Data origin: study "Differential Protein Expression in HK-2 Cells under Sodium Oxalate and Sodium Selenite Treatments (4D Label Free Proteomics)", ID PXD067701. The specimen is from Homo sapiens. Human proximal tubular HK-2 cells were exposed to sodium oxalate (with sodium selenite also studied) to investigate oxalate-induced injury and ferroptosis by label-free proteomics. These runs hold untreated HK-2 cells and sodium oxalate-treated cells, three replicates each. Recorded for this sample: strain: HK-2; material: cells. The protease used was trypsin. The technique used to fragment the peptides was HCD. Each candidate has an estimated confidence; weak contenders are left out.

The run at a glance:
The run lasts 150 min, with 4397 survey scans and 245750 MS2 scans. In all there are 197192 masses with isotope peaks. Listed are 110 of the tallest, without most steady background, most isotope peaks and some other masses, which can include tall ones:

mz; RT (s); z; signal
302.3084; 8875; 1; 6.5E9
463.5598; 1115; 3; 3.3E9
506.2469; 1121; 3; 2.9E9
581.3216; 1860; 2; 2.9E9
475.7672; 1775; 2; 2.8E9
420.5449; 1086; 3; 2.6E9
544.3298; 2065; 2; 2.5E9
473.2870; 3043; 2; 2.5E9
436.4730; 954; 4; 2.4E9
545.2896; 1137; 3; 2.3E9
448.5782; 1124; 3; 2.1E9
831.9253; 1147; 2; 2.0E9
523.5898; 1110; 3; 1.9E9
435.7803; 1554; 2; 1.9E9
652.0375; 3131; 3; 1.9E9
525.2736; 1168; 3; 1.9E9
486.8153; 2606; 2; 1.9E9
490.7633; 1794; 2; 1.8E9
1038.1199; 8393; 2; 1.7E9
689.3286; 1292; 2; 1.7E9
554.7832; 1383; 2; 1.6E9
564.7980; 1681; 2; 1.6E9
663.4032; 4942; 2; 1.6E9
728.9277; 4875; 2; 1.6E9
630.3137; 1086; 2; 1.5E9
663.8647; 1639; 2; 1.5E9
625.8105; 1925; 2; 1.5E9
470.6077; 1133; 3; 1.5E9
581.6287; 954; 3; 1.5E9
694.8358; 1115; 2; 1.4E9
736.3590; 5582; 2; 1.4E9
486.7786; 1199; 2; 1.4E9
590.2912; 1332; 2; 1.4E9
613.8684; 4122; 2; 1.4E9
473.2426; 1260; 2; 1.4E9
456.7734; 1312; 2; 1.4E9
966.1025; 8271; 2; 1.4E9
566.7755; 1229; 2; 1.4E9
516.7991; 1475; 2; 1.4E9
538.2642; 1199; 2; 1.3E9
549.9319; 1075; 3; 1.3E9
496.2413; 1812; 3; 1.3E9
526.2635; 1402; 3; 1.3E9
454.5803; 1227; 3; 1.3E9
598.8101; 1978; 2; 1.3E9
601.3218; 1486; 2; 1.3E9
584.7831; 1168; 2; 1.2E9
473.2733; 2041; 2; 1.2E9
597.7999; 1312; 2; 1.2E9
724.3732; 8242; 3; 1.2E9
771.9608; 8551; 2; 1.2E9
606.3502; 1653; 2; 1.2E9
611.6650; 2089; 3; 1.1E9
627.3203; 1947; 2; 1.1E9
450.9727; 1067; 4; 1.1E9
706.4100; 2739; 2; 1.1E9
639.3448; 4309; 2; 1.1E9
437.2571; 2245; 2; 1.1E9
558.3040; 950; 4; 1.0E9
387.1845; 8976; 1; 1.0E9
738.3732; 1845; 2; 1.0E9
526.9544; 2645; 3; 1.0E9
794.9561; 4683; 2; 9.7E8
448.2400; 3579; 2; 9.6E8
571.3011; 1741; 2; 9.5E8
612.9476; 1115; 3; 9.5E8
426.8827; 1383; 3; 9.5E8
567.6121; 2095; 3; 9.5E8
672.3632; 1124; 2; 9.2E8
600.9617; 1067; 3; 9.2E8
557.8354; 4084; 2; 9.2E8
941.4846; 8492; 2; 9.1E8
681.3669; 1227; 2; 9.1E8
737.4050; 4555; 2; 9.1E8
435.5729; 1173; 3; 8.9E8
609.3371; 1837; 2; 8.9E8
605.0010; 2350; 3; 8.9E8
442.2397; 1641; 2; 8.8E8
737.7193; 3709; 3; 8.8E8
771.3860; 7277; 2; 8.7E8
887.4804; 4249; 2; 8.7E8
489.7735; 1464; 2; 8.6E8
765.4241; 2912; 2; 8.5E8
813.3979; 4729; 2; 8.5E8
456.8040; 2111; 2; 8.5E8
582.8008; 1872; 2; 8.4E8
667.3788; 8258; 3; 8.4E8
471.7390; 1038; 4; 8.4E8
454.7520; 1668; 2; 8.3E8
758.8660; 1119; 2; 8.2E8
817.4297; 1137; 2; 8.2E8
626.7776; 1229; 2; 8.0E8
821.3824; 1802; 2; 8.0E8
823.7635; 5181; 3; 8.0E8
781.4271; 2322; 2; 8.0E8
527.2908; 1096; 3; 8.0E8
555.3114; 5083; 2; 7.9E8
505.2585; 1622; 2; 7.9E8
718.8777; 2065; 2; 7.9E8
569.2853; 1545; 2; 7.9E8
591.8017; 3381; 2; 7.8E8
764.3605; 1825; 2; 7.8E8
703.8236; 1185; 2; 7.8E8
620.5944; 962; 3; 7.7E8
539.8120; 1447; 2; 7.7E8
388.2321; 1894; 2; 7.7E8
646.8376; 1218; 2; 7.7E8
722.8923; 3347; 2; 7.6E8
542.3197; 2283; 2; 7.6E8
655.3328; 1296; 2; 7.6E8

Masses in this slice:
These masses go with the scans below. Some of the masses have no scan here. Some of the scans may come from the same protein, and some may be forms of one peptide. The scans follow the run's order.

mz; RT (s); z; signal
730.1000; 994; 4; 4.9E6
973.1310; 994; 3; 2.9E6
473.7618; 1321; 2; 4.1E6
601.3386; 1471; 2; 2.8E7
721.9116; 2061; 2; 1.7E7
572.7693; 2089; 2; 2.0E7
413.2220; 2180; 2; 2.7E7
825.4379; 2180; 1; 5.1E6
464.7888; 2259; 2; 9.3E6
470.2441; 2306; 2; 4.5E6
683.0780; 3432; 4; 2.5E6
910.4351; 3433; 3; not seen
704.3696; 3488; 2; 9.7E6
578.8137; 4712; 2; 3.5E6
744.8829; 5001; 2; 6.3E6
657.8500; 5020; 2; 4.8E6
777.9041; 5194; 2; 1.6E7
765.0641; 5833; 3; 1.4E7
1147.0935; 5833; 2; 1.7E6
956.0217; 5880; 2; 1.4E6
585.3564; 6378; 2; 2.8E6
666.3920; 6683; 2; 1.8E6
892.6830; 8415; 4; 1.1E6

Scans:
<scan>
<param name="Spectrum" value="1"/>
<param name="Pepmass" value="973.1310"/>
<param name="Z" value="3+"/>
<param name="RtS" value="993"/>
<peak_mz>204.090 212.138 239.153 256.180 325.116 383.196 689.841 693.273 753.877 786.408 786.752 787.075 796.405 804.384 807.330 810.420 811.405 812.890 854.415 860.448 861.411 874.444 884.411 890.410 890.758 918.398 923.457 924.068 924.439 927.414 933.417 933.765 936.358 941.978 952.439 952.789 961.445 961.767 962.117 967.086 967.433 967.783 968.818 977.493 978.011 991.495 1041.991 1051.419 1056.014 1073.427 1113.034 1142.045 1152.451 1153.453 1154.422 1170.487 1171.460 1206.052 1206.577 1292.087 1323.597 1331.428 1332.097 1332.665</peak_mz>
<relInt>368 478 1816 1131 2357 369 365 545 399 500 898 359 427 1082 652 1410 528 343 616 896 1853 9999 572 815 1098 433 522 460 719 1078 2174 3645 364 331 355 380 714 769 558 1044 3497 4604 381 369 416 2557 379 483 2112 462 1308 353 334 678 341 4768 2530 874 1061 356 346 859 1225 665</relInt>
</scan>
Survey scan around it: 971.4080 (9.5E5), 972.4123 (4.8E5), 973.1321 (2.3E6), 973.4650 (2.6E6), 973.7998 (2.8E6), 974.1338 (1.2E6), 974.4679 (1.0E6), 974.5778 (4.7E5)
Assigned peaks:
693.273  y7
936.358  y9 +EN
1073.427  y10 +H
1170.487  y11 +P
256.180  b2 +VR
689.841  b11²⁺
753.877  b12²⁺ +Q
810.420  b13²⁺ +L
874.444  b14²⁺ +Q
991.495  b16²⁺ +PH
1056.014  b17²⁺ +E
1113.034  b18²⁺ +N
1206.052  b20²⁺ +GE
1152.451  y11-H2O
1153.453  y11-NH3
239.153  b2-NH3
967.433  precursor-NH3³⁺
Peptide: VRPPQEEQEREQLQPHENGEGNSET
ID confidence: highly likely

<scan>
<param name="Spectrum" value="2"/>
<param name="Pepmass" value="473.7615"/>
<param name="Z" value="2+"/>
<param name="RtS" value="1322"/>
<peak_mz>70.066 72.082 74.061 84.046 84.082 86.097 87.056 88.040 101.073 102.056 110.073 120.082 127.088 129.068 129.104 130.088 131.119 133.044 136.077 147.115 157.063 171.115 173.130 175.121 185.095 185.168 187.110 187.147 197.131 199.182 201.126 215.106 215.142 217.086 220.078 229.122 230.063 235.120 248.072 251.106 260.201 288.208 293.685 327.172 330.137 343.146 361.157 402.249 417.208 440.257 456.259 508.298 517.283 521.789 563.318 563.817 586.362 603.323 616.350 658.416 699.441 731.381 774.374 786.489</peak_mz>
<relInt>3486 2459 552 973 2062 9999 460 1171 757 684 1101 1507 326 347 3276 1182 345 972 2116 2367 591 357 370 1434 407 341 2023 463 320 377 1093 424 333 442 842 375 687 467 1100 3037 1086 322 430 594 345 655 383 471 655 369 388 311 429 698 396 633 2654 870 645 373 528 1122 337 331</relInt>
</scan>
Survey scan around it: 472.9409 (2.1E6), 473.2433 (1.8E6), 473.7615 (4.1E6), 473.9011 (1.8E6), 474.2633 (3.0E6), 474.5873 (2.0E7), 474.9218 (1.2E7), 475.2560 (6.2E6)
Assigned peaks:
147.115  y1 +K
260.201  y2 +L
586.362  y6
293.685  y6²⁺
699.441  y7 +L
786.489  y8 +S
248.072  b2 +C(cam)S
361.157  b3 +L
129.104  y1-H2O
130.088  y1-NH3
230.063  b2-H2O
343.146  b3-H2O
133.044  a1
220.078  a2
327.172  int PGTA
440.257  int PGTAL
70.066  immonium P
74.061  immonium T
84.082  immonium K-NH3
86.097  immonium L/I
Peptide: C(cam)SLPGTALK
ID confidence: highly likely

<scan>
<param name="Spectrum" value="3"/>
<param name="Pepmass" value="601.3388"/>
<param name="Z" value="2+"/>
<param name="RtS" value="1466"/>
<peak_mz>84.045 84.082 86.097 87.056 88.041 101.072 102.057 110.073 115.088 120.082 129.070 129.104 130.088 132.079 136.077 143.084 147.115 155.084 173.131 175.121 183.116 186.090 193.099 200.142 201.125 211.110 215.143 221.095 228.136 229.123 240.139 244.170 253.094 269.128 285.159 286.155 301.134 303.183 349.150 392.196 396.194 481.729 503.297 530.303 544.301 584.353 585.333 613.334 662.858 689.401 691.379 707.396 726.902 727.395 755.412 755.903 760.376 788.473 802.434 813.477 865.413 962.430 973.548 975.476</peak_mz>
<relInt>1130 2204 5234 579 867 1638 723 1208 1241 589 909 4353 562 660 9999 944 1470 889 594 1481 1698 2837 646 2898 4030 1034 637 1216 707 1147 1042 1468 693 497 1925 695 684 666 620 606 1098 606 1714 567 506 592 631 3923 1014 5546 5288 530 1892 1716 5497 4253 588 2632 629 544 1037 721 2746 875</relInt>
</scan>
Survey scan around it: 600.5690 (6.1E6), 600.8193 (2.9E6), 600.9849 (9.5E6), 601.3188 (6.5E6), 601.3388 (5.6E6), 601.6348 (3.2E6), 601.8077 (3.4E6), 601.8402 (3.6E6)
Assigned peaks:
175.121  y1 +R
303.183  y2 +Q
503.297  y4 +SL
689.401  y6 +SV
788.473  y7 +V
973.548  y9 +GQ
229.123  b2 +EV
286.155  y2-NH3
584.353  y5-H2O
585.333  y5-NH3
211.110  b2-H2O
396.194  b4-H2O
102.057  a1
201.125  a2
285.159  int VGQ
84.045  immonium E-H2O
86.097  immonium L/I
101.072  immonium Q
Peptide: EVGQVSVSLQR
ID confidence: almost certain

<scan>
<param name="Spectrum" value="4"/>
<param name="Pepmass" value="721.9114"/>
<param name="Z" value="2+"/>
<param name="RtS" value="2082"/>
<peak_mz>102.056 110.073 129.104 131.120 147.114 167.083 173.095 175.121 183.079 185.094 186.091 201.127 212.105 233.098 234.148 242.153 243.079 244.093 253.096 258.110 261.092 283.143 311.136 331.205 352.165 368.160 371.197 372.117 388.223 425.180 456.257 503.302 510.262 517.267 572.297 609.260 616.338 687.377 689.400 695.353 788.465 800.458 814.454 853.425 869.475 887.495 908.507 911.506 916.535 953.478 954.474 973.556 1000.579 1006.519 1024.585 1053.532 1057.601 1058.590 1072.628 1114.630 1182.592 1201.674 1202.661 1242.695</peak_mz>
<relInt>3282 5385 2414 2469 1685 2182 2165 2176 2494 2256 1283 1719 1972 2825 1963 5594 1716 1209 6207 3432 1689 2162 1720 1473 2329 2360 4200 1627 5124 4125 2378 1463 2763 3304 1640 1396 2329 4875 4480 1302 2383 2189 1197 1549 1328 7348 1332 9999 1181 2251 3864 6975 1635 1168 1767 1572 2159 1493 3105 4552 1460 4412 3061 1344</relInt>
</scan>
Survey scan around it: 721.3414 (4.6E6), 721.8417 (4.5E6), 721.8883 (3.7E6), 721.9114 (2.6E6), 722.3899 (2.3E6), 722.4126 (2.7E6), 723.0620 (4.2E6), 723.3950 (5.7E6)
Against scan 3, this peptide measures about 241.15 Da heavier. Shared peaks include scan 3's y1, y4, y6, y7 and y9.
Assigned peaks:
175.121  y1 +R
503.302  y4 +SLQ
689.400  y6 +SV
788.465  y7 +V
916.535  y8 +Q
973.556  y9 +G
1072.628  y10 +V
1201.674  y11 +E
242.153  b2 +LQ
371.197  b3 +E
510.262  b5-NH3
102.056  immonium E
Peptide: LQEVGQVSVSLQR
ID confidence: almost certain
Probably mixed in: EAGAGGLSIAVEGPSK, 2+, precursor 721.89. Ions: y1 147.114, y2 234.148, b3 258.110, y3 331.205, y4 388.223, y5 517.267, y6 616.338, y7 687.377, y8 800.458, y9 887.495, y10 1000.579, y11 1057.601, y12 1114.630

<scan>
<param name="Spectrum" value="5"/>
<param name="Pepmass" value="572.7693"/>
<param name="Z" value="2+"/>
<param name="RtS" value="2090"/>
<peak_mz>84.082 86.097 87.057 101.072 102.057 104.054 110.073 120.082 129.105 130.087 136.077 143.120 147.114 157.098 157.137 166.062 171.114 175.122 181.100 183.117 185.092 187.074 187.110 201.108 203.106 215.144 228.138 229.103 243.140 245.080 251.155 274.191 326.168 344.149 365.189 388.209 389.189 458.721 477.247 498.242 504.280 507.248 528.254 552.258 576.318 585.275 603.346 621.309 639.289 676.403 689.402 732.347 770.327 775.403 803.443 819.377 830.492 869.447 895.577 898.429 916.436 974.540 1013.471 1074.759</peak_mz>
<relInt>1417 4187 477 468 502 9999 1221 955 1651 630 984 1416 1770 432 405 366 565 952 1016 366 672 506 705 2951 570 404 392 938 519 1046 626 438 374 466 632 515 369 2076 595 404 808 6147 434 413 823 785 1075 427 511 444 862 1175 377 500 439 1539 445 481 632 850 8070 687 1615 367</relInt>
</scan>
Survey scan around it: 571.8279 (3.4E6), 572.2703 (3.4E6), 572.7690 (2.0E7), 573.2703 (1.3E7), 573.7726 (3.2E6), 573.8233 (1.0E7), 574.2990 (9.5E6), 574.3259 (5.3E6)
Assigned peaks:
147.114  y1 +K
365.189  y3 +SM
528.254  y4 +Y
585.275  y5 +G
732.347  y6 +F
819.377  y7 +S
916.436  y8 +P
458.721  y8²⁺
507.248  y9²⁺ +P
229.103  b2 +MP
129.105  y1-H2O
130.087  y1-NH3
898.429  y8-H2O
498.242  y9-H2O²⁺
201.108  a2
157.098  int PS-CO
185.092  int PS
389.189  int PSFG
84.082  immonium K-NH3
104.054  immonium M
120.082  immonium F
136.077  immonium Y
Peptide: MPPSFGYSMK
ID confidence: almost certain

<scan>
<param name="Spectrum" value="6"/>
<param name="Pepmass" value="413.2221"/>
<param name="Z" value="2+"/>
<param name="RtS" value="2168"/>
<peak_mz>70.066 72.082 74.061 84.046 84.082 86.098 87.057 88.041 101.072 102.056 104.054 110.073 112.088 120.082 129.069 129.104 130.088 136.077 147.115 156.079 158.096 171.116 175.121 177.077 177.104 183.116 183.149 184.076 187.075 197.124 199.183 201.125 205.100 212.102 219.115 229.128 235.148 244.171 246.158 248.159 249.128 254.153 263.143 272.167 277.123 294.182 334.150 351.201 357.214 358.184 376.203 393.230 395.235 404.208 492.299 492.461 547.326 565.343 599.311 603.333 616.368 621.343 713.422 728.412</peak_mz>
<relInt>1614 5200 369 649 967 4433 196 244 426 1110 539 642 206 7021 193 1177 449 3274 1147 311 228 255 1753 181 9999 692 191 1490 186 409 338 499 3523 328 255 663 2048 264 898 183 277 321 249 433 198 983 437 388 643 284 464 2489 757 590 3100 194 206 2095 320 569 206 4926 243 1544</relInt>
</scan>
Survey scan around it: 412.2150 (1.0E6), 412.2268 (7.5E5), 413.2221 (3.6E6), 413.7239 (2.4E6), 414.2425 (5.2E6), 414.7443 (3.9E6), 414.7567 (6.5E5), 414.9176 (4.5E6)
Assigned peaks:
175.121  y1 +R
246.158  y2 +A
393.230  y3 +F
492.299  y4 +V
621.343  y5 +E
205.100  b2 +GF
158.096  y1-NH3
376.203  y3-NH3
603.333  y5-H2O
177.104  a2
219.115  int FA
249.128  int FE-CO
277.123  int FE
72.082  immonium V
84.046  immonium E-H2O
102.056  immonium E
112.088  immonium R-NH3
120.082  immonium F
Peptide: GFEVFAR
ID confidence: almost certain

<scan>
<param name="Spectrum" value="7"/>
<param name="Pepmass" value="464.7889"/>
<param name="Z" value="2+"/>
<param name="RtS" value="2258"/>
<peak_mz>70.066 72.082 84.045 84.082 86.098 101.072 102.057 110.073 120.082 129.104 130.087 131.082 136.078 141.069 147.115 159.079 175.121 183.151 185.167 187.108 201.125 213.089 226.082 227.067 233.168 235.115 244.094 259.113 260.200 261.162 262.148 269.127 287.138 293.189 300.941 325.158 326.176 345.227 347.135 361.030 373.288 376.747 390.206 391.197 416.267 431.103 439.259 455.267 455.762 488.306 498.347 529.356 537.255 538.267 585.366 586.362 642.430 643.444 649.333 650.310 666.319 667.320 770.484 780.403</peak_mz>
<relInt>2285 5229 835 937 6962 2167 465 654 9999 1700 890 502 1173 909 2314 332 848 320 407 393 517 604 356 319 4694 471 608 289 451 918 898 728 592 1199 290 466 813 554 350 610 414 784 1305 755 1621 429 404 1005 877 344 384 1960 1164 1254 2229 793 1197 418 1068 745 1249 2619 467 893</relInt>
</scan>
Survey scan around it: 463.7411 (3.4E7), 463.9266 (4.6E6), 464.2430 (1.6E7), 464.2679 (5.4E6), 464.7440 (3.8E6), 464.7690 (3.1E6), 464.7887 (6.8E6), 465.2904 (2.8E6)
Assigned peaks:
175.121  y1 +R
345.227  y3 +GL
416.267  y4 +A
529.356  y5 +L
642.430  y6 +L
770.484  y7 +Q
159.079  b2 +GT
287.138  b3 +Q
141.069  b2-H2O
269.127  b3-H2O
131.082  a2
84.045  immonium Q-NH3
86.098  immonium L/I
101.072  immonium Q
Peptide: GTQLLAGLR
ID confidence: highly likely

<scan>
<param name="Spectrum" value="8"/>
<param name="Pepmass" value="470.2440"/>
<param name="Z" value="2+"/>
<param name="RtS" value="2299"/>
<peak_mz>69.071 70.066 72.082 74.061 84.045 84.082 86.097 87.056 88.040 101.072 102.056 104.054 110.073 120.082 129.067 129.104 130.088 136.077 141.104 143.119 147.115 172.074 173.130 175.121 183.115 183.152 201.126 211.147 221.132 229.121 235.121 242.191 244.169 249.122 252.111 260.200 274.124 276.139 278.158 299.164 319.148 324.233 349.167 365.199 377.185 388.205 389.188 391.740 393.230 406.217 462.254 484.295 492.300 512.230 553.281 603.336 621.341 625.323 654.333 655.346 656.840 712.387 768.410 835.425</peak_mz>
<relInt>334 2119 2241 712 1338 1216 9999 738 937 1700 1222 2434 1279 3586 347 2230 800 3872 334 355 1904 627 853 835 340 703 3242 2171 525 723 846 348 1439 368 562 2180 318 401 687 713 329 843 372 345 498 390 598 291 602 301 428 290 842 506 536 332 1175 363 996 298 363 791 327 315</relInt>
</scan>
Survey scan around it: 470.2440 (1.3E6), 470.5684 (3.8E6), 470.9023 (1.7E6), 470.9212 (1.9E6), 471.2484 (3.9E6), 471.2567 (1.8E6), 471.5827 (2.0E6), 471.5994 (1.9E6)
Against scan 6, the neutral mass is about 114.04 Da heavier. The peaks in common include scan 6's y1, y3, y4 and y5. Moved by the same mass: that scan's b2 to 319.148 (b3 here).
Assigned peaks:
175.121  y1 +R
393.230  y3 +FA
492.300  y4 +V
621.341  y5 +E
768.410  y6 +F
172.074  b2 +NG
319.148  b3 +F
603.336  y5-H2O
87.056  a1
72.082  immonium V
84.045  immonium E-H2O
102.056  immonium E
120.082  immonium F
Peptide: NGFEVFAR
ID confidence: highly likely

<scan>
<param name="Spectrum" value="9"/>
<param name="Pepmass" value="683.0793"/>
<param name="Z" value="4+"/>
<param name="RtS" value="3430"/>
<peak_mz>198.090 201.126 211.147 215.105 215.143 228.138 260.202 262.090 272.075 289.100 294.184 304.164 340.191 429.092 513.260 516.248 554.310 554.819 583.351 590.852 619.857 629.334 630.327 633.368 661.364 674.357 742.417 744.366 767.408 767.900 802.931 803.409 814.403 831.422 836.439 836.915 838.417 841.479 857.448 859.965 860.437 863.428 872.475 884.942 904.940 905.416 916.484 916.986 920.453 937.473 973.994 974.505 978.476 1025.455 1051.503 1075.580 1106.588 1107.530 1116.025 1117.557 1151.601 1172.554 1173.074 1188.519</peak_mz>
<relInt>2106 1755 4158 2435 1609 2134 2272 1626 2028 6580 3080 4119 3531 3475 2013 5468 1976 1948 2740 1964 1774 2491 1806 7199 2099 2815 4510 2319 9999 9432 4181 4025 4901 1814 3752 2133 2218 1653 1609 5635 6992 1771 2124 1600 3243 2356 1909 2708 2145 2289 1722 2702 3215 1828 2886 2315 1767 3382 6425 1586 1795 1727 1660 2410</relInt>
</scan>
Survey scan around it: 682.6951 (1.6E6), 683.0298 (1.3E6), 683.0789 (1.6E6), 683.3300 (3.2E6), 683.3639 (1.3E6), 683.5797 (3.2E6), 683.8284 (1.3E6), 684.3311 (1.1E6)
Assigned peaks:
294.184  y2 +FK
633.368  y5 +PLE
863.428  y7 +DD
884.942  y15²⁺
920.453  y16²⁺ +A
1051.503  y18²⁺ +FD
1116.025  y19²⁺ +E
744.366  y19³⁺
1172.554  y20²⁺ +I
814.403  y21³⁺ +P
289.100  b2 +C(cam)Q
974.505  y8-NH3
1107.530  y19-NH3²⁺
272.075  b2-NH3
340.191  int PIE
Peptide: C(cam)QPIEFDATGNRDYAKDDPLEFK
ID confidence: highly likely

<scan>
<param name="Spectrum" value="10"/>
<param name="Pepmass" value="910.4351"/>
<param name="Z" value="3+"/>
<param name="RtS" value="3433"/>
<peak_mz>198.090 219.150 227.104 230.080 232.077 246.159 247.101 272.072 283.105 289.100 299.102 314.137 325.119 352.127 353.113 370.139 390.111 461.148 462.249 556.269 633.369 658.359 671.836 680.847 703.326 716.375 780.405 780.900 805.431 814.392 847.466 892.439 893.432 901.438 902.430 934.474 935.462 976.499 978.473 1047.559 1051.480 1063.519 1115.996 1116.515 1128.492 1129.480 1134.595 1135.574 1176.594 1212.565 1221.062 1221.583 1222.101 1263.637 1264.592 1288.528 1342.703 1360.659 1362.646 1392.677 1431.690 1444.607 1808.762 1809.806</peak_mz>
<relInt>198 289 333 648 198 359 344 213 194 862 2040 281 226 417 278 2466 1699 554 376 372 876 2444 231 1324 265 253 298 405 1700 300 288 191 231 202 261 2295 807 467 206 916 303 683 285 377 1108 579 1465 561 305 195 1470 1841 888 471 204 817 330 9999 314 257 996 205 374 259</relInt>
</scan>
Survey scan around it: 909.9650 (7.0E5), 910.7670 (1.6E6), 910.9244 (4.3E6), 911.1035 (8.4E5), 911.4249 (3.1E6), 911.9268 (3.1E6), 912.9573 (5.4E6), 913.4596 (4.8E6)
The same neutral mass as scan 9, in a different charge state and at about the same time. The peaks in common include that scan's b2, y5 and y18²⁺.
Assigned peaks:
633.369  y5
1051.480  y18²⁺
1115.996  y19²⁺ +E
1221.062  y21²⁺ +PI
289.100  b2 +C(cam)Q
1212.565  y21-NH3²⁺
272.072  b2-NH3
Peptide: C(cam)QPIEFDATGNRDYAKDDPLEFK
ID confidence: about even

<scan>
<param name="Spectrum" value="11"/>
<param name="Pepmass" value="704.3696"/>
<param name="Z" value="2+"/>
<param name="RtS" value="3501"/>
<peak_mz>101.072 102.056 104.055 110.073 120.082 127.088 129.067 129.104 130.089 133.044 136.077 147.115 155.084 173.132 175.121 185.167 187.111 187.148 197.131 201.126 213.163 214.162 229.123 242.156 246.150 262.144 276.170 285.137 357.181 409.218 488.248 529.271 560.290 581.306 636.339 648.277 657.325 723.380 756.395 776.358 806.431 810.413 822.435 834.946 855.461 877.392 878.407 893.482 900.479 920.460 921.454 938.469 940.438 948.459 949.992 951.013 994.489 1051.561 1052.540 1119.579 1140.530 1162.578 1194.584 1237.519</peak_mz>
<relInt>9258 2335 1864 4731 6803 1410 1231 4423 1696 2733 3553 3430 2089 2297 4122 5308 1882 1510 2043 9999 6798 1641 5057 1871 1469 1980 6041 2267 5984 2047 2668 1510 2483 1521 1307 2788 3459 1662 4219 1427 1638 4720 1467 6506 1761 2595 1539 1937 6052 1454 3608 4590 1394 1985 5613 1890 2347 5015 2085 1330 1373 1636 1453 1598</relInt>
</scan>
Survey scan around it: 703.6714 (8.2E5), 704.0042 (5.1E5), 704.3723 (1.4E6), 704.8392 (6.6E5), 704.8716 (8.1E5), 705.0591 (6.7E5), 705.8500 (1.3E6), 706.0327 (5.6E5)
Assigned peaks:
147.115  y1 +K
262.144  y2 +D
409.218  y3 +F
636.339  y5 +NL
723.380  y6 +S
810.413  y7 +S
938.469  y8 +Q
1051.561  y9 +I
229.123  b2 +DL
357.181  b3 +Q
129.104  y1-H2O
130.089  y1-NH3
920.460  y8-H2O
921.454  y8-NH3
1162.578  y10-NH3
581.306  y10-H2O²⁺
201.126  a2
101.072  immonium Q
120.082  immonium F
Peptide: DLQIQSSNLFDK
ID confidence: almost certain

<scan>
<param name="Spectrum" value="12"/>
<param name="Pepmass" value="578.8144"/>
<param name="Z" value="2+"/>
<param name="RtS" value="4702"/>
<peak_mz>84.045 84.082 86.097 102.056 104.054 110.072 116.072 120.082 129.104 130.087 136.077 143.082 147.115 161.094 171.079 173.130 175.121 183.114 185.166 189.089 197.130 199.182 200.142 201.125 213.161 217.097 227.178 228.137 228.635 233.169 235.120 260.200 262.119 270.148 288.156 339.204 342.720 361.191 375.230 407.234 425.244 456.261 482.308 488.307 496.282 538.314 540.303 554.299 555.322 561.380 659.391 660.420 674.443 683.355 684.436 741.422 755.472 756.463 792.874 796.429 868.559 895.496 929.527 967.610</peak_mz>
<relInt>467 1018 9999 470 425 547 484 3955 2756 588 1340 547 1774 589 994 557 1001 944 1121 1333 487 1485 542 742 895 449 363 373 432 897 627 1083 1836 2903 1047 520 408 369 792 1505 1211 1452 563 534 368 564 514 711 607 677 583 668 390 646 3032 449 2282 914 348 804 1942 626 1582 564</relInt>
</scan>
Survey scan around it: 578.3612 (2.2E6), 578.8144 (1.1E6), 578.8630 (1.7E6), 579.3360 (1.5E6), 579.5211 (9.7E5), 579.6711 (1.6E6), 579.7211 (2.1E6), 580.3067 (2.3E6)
Assigned peaks:
147.115  y1 +K
407.234  y3 +PY
554.299  y4 +F
683.355  y5 +E
796.429  y6 +I
895.496  y7 +V
262.119  b2 +FN
361.191  b3 +V
129.104  y1-H2O
130.087  y1-NH3
456.261  b4-H2O
84.045  immonium E-H2O
84.082  immonium K-NH3
86.097  immonium L/I
102.056  immonium E
120.082  immonium F
136.077  immonium Y
Peptide: FNVIEFPYK
ID confidence: almost certain

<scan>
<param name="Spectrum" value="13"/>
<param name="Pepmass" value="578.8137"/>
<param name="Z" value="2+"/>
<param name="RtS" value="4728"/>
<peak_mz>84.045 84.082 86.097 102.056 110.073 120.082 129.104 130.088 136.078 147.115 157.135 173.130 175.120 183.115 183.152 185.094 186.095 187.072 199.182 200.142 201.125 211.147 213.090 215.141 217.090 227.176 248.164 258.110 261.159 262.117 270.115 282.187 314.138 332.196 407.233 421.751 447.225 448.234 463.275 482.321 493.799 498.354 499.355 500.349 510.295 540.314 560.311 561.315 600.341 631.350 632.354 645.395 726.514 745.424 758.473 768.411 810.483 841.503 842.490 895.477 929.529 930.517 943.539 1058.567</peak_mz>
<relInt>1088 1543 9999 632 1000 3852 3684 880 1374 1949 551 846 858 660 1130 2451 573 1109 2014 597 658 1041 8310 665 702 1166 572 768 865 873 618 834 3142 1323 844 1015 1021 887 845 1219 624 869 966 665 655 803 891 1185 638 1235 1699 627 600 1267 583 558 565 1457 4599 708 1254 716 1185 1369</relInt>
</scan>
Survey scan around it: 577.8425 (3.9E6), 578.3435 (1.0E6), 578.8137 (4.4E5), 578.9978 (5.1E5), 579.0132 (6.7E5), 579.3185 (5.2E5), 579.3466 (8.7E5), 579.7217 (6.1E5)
Assigned peaks: nothing assigned
Peptide: unassigned

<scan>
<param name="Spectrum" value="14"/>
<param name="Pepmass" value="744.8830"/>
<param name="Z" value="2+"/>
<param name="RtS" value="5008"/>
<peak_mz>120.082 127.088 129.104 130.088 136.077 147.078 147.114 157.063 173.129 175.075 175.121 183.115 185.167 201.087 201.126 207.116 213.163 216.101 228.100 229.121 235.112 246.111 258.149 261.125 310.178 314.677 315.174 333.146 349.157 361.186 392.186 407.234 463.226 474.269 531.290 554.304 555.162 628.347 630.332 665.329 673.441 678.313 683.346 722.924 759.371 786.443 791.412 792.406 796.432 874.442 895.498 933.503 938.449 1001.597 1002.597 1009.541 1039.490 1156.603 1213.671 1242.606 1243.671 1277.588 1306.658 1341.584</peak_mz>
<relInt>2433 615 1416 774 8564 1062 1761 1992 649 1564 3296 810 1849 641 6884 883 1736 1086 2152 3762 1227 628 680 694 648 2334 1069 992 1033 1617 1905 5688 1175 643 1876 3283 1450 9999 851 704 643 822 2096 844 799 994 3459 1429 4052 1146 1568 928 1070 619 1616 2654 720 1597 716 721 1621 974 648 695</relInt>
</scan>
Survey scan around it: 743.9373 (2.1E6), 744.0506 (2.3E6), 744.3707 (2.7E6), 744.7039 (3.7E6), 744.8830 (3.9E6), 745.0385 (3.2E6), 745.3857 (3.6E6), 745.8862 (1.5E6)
Against scan 12, the neutral mass is about 332.14 Da heavier. Recurring here: scan 12's y1, y3, y4, y5, y6 and y7.
Assigned peaks:
147.114  y1 +K
310.178  y2 +Y
407.234  y3 +P
554.304  y4 +F
683.346  y5 +E
796.432  y6 +I
895.498  y7 +V
1009.541  y8 +N
1156.603  y9 +F
175.075  b2 +SS
246.111  b3 +A
333.146  b4 +S
129.104  y1-H2O
130.088  y1-NH3
665.329  y5-H2O
157.063  b2-H2O
228.100  b3-H2O
147.078  a2
349.157  int SFN
120.082  immonium F
136.077  immonium Y
Peptide: SSASFNVIEFPYK
ID confidence: almost certain
Probably mixed in: DLYANTVLSGGTTM(ox)YPGIADR, 3+, precursor 744.37. Ions: y1 175.121, b2 229.121, y3 361.186, b3 392.186, b4 463.226, y4 474.269, y5 531.290, y6 628.347, b6 678.313, y7 791.412, y8 938.449

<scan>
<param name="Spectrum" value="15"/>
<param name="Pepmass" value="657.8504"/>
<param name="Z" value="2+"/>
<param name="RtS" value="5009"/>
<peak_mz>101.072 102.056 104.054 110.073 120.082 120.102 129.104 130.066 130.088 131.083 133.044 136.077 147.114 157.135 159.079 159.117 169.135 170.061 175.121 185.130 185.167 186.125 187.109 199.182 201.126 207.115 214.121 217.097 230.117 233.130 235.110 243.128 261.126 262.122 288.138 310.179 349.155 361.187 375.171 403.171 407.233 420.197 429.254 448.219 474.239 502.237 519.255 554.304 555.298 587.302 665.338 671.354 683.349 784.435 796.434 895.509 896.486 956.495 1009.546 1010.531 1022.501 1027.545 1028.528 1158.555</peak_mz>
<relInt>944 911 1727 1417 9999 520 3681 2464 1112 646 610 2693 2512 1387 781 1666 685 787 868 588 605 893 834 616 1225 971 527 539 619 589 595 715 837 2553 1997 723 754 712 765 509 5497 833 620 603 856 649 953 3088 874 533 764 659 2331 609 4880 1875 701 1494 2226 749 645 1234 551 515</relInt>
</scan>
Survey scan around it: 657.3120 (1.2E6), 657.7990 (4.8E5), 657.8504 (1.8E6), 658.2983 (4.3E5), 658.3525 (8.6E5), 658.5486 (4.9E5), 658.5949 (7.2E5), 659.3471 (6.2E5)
Against scan 12, the neutral mass is about 158.07 Da heavier. Recurring here: scan 12's y1, y3, y4, y5, y6 and y7. Moved by the same mass: scan 12's b2 to 420.197 (b4 here), b3 to 519.255 (b5 here).
Assigned peaks:
147.114  y1 +K
310.179  y2 +Y
407.233  y3 +P
554.304  y4 +F
683.349  y5 +E
796.434  y6 +I
895.509  y7 +V
1009.546  y8 +N
159.079  b2 +AS
420.197  b4 +FN
519.255  b5 +V
129.104  y1-H2O
130.088  y1-NH3
665.338  y5-H2O
288.138  b3-H2O
403.171  b4-NH3
502.237  b5-NH3
131.083  a2
186.125  int NV-CO
207.115  int SF-CO
214.121  int NV
233.130  int PY-CO
235.110  int SF
261.126  int PY
262.122  int FN
349.155  int SFN
102.056  immonium E
120.082  immonium F
136.077  immonium Y
Peptide: ASFNVIEFPYK
ID confidence: almost certain

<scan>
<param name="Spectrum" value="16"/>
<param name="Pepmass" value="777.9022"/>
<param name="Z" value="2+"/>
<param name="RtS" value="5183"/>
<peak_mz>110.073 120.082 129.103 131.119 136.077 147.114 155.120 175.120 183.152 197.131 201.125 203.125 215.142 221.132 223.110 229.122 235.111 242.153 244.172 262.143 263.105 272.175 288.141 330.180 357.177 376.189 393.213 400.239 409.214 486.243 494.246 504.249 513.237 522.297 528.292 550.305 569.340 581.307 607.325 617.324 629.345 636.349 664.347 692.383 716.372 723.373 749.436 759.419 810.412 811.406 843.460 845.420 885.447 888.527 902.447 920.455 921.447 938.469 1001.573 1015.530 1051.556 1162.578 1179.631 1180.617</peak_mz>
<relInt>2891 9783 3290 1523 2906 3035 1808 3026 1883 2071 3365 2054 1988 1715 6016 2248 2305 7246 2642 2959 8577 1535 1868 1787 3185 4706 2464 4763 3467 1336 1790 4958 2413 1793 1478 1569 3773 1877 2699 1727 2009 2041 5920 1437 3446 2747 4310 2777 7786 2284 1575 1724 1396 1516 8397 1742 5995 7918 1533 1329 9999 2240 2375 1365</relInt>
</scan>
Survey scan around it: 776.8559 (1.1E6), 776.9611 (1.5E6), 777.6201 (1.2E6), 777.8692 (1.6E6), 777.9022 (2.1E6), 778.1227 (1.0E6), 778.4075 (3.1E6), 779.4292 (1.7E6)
Compared with scan 11, the neutral mass is about 147.07 Da heavier. Recurring here: that scan's y1, y2, y3, y5, y6, y7, y8 and y9. Shifted by that mass: scan 11's b2 to 376.189 (b3 here), b3 to 504.249 (b4 here).
Assigned peaks:
147.114  y1 +K
262.143  y2 +D
409.214  y3 +F
522.297  y4 +L
636.349  y5 +N
723.373  y6 +S
810.412  y7 +S
938.469  y8 +Q
1051.556  y9 +I
1179.631  y10 +Q
263.105  b2 +FD
376.189  b3 +L
504.249  b4 +Q
129.103  y1-H2O
920.455  y8-H2O
921.447  y8-NH3
1162.578  y10-NH3
581.307  y10-H2O²⁺
486.243  b4-H2O
902.447  b8-NH3
235.111  a2
201.125  int DL-CO
229.122  int DL
242.153  int LQ
120.082  immonium F
Peptide: FDLQIQSSNLFDK
ID confidence: almost certain

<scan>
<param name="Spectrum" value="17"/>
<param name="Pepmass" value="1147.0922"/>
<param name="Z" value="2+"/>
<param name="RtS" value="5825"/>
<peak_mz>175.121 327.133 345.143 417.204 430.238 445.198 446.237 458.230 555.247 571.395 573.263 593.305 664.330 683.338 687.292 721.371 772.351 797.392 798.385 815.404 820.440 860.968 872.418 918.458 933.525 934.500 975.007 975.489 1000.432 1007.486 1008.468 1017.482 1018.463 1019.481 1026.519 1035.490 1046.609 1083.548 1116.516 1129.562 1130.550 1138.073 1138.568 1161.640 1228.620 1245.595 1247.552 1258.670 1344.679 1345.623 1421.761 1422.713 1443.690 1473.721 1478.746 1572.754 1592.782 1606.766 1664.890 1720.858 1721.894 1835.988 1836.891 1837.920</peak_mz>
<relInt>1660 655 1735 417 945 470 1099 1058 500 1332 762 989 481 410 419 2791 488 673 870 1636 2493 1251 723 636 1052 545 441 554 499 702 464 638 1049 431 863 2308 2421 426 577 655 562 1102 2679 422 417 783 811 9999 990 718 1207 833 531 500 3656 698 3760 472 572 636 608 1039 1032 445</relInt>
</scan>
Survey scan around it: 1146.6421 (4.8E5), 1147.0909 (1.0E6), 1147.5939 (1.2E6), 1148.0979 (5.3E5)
Assigned peaks:
175.121  y1 +R
446.237  y4 +GVD
593.305  y5 +F
664.330  y6 +A
721.371  y7 +G
820.440  y8 +V
933.525  y9 +I
1046.609  y10 +L
1161.640  y11 +D
1258.670  y12 +P
1421.761  y13 +Y
1478.746  y14 +G
1592.782  y15 +N
860.968  y16²⁺ +K
918.458  y17²⁺ +D
975.007  y18²⁺ +I
345.143  b4
458.230  b5 +I
573.263  b6 +D
815.404  b8 +KN
872.418  b9 +G
1035.490  b10 +Y
1247.552  b12 +PD
1473.721  b14 +LI
327.133  b4-H2O
555.247  b6-H2O
683.338  b7-H2O
797.392  b8-H2O
798.385  b8-NH3
1017.482  b10-H2O
1018.463  b10-NH3
1007.486  a10
1138.073  precursor-H2O²⁺
1138.568  precursor-NH3²⁺
445.198  int TDID
Peptide: GATDIDKNGYPDLIVGAFGVDR
ID confidence: almost certain

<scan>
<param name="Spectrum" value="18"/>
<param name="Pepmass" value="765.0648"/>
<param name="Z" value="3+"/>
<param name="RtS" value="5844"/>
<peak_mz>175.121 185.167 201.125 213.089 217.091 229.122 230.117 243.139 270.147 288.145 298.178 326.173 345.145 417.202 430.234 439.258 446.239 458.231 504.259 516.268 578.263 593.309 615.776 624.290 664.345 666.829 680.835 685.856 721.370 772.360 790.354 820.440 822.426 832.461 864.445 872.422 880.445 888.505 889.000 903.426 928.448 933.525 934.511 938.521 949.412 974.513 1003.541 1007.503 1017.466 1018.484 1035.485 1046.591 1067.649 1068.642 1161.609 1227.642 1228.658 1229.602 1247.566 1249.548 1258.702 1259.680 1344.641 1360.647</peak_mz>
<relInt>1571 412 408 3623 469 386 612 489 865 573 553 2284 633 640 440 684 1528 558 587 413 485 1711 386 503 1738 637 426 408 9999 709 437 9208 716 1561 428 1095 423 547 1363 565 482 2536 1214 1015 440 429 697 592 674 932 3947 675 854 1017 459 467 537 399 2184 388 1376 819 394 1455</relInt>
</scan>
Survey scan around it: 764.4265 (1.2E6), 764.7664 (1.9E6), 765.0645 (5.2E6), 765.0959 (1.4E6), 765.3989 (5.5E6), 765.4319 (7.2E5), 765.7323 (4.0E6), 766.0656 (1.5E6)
The same neutral mass as scan 17, at another charge and at about the same time. Shared peaks include that scan's y1, y4, y5, y6, y7, y8, y9 and y10.
Assigned peaks:
175.121  y1 +R
446.239  y4 +GVD
593.309  y5 +F
664.345  y6 +A
721.370  y7 +G
820.440  y8 +V
933.525  y9 +I
1046.591  y10 +L
1258.702  y12 +PD
230.117  b3 +GAT
345.145  b4 +D
458.231  b5 +I
872.422  b9
1035.485  b10 +Y
1247.566  b12 +PD
624.290  b12²⁺
1360.647  b13 +L
680.835  b13²⁺
1017.466  b10-H2O
615.776  b12-NH3²⁺
430.234  a5
201.125  int DI-CO
213.089  int PD
229.122  int DI
326.173  int PDL
439.258  int PDLI
Peptide: GATDIDKNGYPDLIVGAFGVDR
ID confidence: almost certain

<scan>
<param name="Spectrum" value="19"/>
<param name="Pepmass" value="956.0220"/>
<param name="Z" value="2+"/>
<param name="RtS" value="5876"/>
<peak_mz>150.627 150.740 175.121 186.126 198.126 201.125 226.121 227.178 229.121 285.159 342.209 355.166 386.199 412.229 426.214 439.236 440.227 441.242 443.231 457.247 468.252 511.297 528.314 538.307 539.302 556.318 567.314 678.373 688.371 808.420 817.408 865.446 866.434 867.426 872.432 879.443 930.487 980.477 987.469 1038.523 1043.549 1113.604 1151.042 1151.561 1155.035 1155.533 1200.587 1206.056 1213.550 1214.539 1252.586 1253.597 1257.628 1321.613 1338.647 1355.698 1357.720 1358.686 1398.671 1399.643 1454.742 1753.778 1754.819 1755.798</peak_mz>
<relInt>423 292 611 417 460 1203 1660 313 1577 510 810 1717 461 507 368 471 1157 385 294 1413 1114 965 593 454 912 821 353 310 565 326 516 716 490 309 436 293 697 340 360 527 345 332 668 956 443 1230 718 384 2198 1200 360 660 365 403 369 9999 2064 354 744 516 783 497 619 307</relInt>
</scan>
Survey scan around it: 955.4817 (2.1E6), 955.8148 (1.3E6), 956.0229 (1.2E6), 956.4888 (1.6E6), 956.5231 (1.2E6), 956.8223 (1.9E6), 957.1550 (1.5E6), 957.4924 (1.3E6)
Assigned peaks:
175.121  y1 +R
688.371  y6
817.408  y7 +E
930.487  y8 +L
1043.549  y9 +I
1355.698  y12 +PSQ
678.373  y12²⁺
386.199  b4
457.247  b5 +A
556.318  b6 +V
439.236  b5-H2O
538.307  b6-H2O
285.159  int GLN
Peptide: TGLNAVPSQILEGQWAAR
ID confidence: highly likely

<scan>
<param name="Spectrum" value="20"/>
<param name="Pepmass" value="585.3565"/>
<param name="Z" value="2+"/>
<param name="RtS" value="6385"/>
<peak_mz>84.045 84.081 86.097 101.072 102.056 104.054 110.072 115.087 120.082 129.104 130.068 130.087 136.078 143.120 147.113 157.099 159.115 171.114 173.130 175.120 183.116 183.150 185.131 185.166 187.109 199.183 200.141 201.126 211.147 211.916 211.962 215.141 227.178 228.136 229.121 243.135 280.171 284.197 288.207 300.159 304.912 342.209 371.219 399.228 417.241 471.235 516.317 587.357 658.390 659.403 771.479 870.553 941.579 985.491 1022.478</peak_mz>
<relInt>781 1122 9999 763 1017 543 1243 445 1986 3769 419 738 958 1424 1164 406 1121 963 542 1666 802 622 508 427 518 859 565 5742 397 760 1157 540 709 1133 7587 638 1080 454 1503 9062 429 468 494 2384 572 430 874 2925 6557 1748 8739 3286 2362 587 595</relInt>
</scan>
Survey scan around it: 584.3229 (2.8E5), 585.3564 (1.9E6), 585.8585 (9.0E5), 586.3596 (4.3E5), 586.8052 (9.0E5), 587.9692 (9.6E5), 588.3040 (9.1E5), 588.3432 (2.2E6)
Assigned peaks:
175.120  y1 +R
288.207  y2 +I
417.241  y3 +E
516.317  y4 +V
587.357  y5 +A
658.390  y6 +A
771.479  y7 +L
870.553  y8 +V
941.579  y9 +A
229.121  b2 +DL
300.159  b3 +A
399.228  b4 +V
201.126  a2
143.120  int AV-CO
171.114  int AV
185.131  int LA
215.141  int EI-CO
243.135  int EI
284.197  int LAV
84.045  immonium E-H2O
86.097  immonium L/I
102.056  immonium E
Peptide: DLAVLAAVEIR
ID confidence: almost certain

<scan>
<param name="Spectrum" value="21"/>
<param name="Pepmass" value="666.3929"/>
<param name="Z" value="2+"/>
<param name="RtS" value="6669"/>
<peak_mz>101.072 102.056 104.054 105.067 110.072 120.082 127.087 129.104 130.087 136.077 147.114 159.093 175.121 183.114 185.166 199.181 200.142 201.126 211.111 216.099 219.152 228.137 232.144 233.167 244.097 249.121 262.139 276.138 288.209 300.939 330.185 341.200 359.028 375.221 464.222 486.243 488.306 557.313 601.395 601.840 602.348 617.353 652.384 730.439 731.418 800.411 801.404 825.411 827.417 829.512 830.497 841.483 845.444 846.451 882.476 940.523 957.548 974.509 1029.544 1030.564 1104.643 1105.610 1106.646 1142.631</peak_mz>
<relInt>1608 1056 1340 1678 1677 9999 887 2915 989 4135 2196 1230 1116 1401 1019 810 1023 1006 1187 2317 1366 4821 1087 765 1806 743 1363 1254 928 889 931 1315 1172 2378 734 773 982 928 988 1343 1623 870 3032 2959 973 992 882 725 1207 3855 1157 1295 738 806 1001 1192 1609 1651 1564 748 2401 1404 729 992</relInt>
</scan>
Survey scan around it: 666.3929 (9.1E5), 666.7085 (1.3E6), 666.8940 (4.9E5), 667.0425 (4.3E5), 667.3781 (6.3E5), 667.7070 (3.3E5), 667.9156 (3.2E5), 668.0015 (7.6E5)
Assigned peaks:
147.114  y1 +K
262.139  y2 +D
375.221  y3 +L
488.306  y4 +L
601.395  y5 +L
730.439  y6 +E
829.512  y7 +V
1104.643  y9 +FQ
228.137  b2 +LN
957.548  b8
129.104  y1-H2O
130.087  y1-NH3
211.111  b2-NH3
486.243  b4-NH3
827.417  b7-NH3
940.523  b8-NH3
200.142  a2
101.072  immonium Q
102.056  immonium E
120.082  immonium F
Peptide: LNFQVELLLDK
ID confidence: almost certain

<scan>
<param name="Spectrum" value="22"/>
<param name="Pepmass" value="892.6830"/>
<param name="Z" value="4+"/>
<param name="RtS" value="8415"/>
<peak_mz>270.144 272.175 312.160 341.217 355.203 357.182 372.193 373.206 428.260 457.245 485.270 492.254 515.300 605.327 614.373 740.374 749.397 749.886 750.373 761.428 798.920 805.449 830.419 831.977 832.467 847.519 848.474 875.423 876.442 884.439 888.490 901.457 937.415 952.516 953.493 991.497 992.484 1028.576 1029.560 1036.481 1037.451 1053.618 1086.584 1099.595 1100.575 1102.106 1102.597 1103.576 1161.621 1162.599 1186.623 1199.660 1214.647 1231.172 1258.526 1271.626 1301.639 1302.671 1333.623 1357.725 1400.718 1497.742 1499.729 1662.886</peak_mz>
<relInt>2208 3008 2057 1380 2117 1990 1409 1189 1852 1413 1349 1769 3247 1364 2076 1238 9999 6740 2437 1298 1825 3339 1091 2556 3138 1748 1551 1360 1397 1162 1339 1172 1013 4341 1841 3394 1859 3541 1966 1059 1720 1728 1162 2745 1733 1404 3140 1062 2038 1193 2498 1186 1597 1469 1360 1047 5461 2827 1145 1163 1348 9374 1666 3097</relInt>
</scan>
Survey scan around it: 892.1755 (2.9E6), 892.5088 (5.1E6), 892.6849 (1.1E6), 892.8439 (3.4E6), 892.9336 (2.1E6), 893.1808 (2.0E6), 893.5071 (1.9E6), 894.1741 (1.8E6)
Assigned peaks:
272.175  y2 +PR
428.260  y4 +GV
515.300  y5 +S
614.373  y6 +V
761.428  y7 +F
876.442  y8 +D
991.497  y9 +D
1333.623  y13
372.193  b4
485.270  b5 +I
Peptide: TAQAIFDDSYLGYSVAVGDFNGDGIDDFVSGVPR
ID confidence: highly likely

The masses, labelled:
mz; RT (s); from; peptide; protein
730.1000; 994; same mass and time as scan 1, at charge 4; VRPPQEEQEREQLQPHENGEGNSET; ITGAV
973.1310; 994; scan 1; VRPPQEEQEREQLQPHENGEGNSET; ITGAV
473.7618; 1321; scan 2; C(cam)SLPGTALK; ITGAV
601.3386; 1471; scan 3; EVGQVSVSLQR; ITGAV
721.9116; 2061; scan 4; LQEVGQVSVSLQR; ITGAV
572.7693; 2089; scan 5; MPPSFGYSMK; ITGAV
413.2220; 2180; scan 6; GFEVFAR; ITGAV
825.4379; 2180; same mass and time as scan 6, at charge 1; GFEVFAR; ITGAV
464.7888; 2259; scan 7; GTQLLAGLR; ITGAV
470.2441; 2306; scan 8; NGFEVFAR; ITGAV
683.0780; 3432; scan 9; C(cam)QPIEFDATGNRDYAKDDPLEFK; ITGAV
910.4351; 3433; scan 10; C(cam)QPIEFDATGNRDYAKDDPLEFK (uncertain); ITGAV, if the peptide is right
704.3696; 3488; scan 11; DLQIQSSNLFDK; ITGAV
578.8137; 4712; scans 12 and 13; FNVIEFPYK; ITGAV
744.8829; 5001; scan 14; SSASFNVIEFPYK; ITGAV
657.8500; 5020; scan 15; ASFNVIEFPYK; ITGAV
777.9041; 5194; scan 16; FDLQIQSSNLFDK; ITGAV
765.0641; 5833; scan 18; GATDIDKNGYPDLIVGAFGVDR; ITGAV
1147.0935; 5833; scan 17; GATDIDKNGYPDLIVGAFGVDR; ITGAV
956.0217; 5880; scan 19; TGLNAVPSQILEGQWAAR; ITGAV
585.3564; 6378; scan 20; DLAVLAAVEIR; ITGAV
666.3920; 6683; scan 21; LNFQVELLLDK; ITGAV
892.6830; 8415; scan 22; TAQAIFDDSYLGYSVAVGDFNGDGIDDFVSGVPR; ITGAV

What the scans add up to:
- Scans 1, 2, 3, 4, 5, 6, 7, 8, 9, 11, 12, 14, 15, 16, 17, 18, 19, 20, 21 and 22: 19 peptides of Integrin alpha-V (ITGAV, P06756). These scans cover residues 97-119, 242-275, 339-351, 362-369, 411-428, 430-461, 491-499, 521-531, 720-728, 743-755, 765-775, 952-964 and 1024-1048 of its 1048 residues. Scan 10 may belong here too.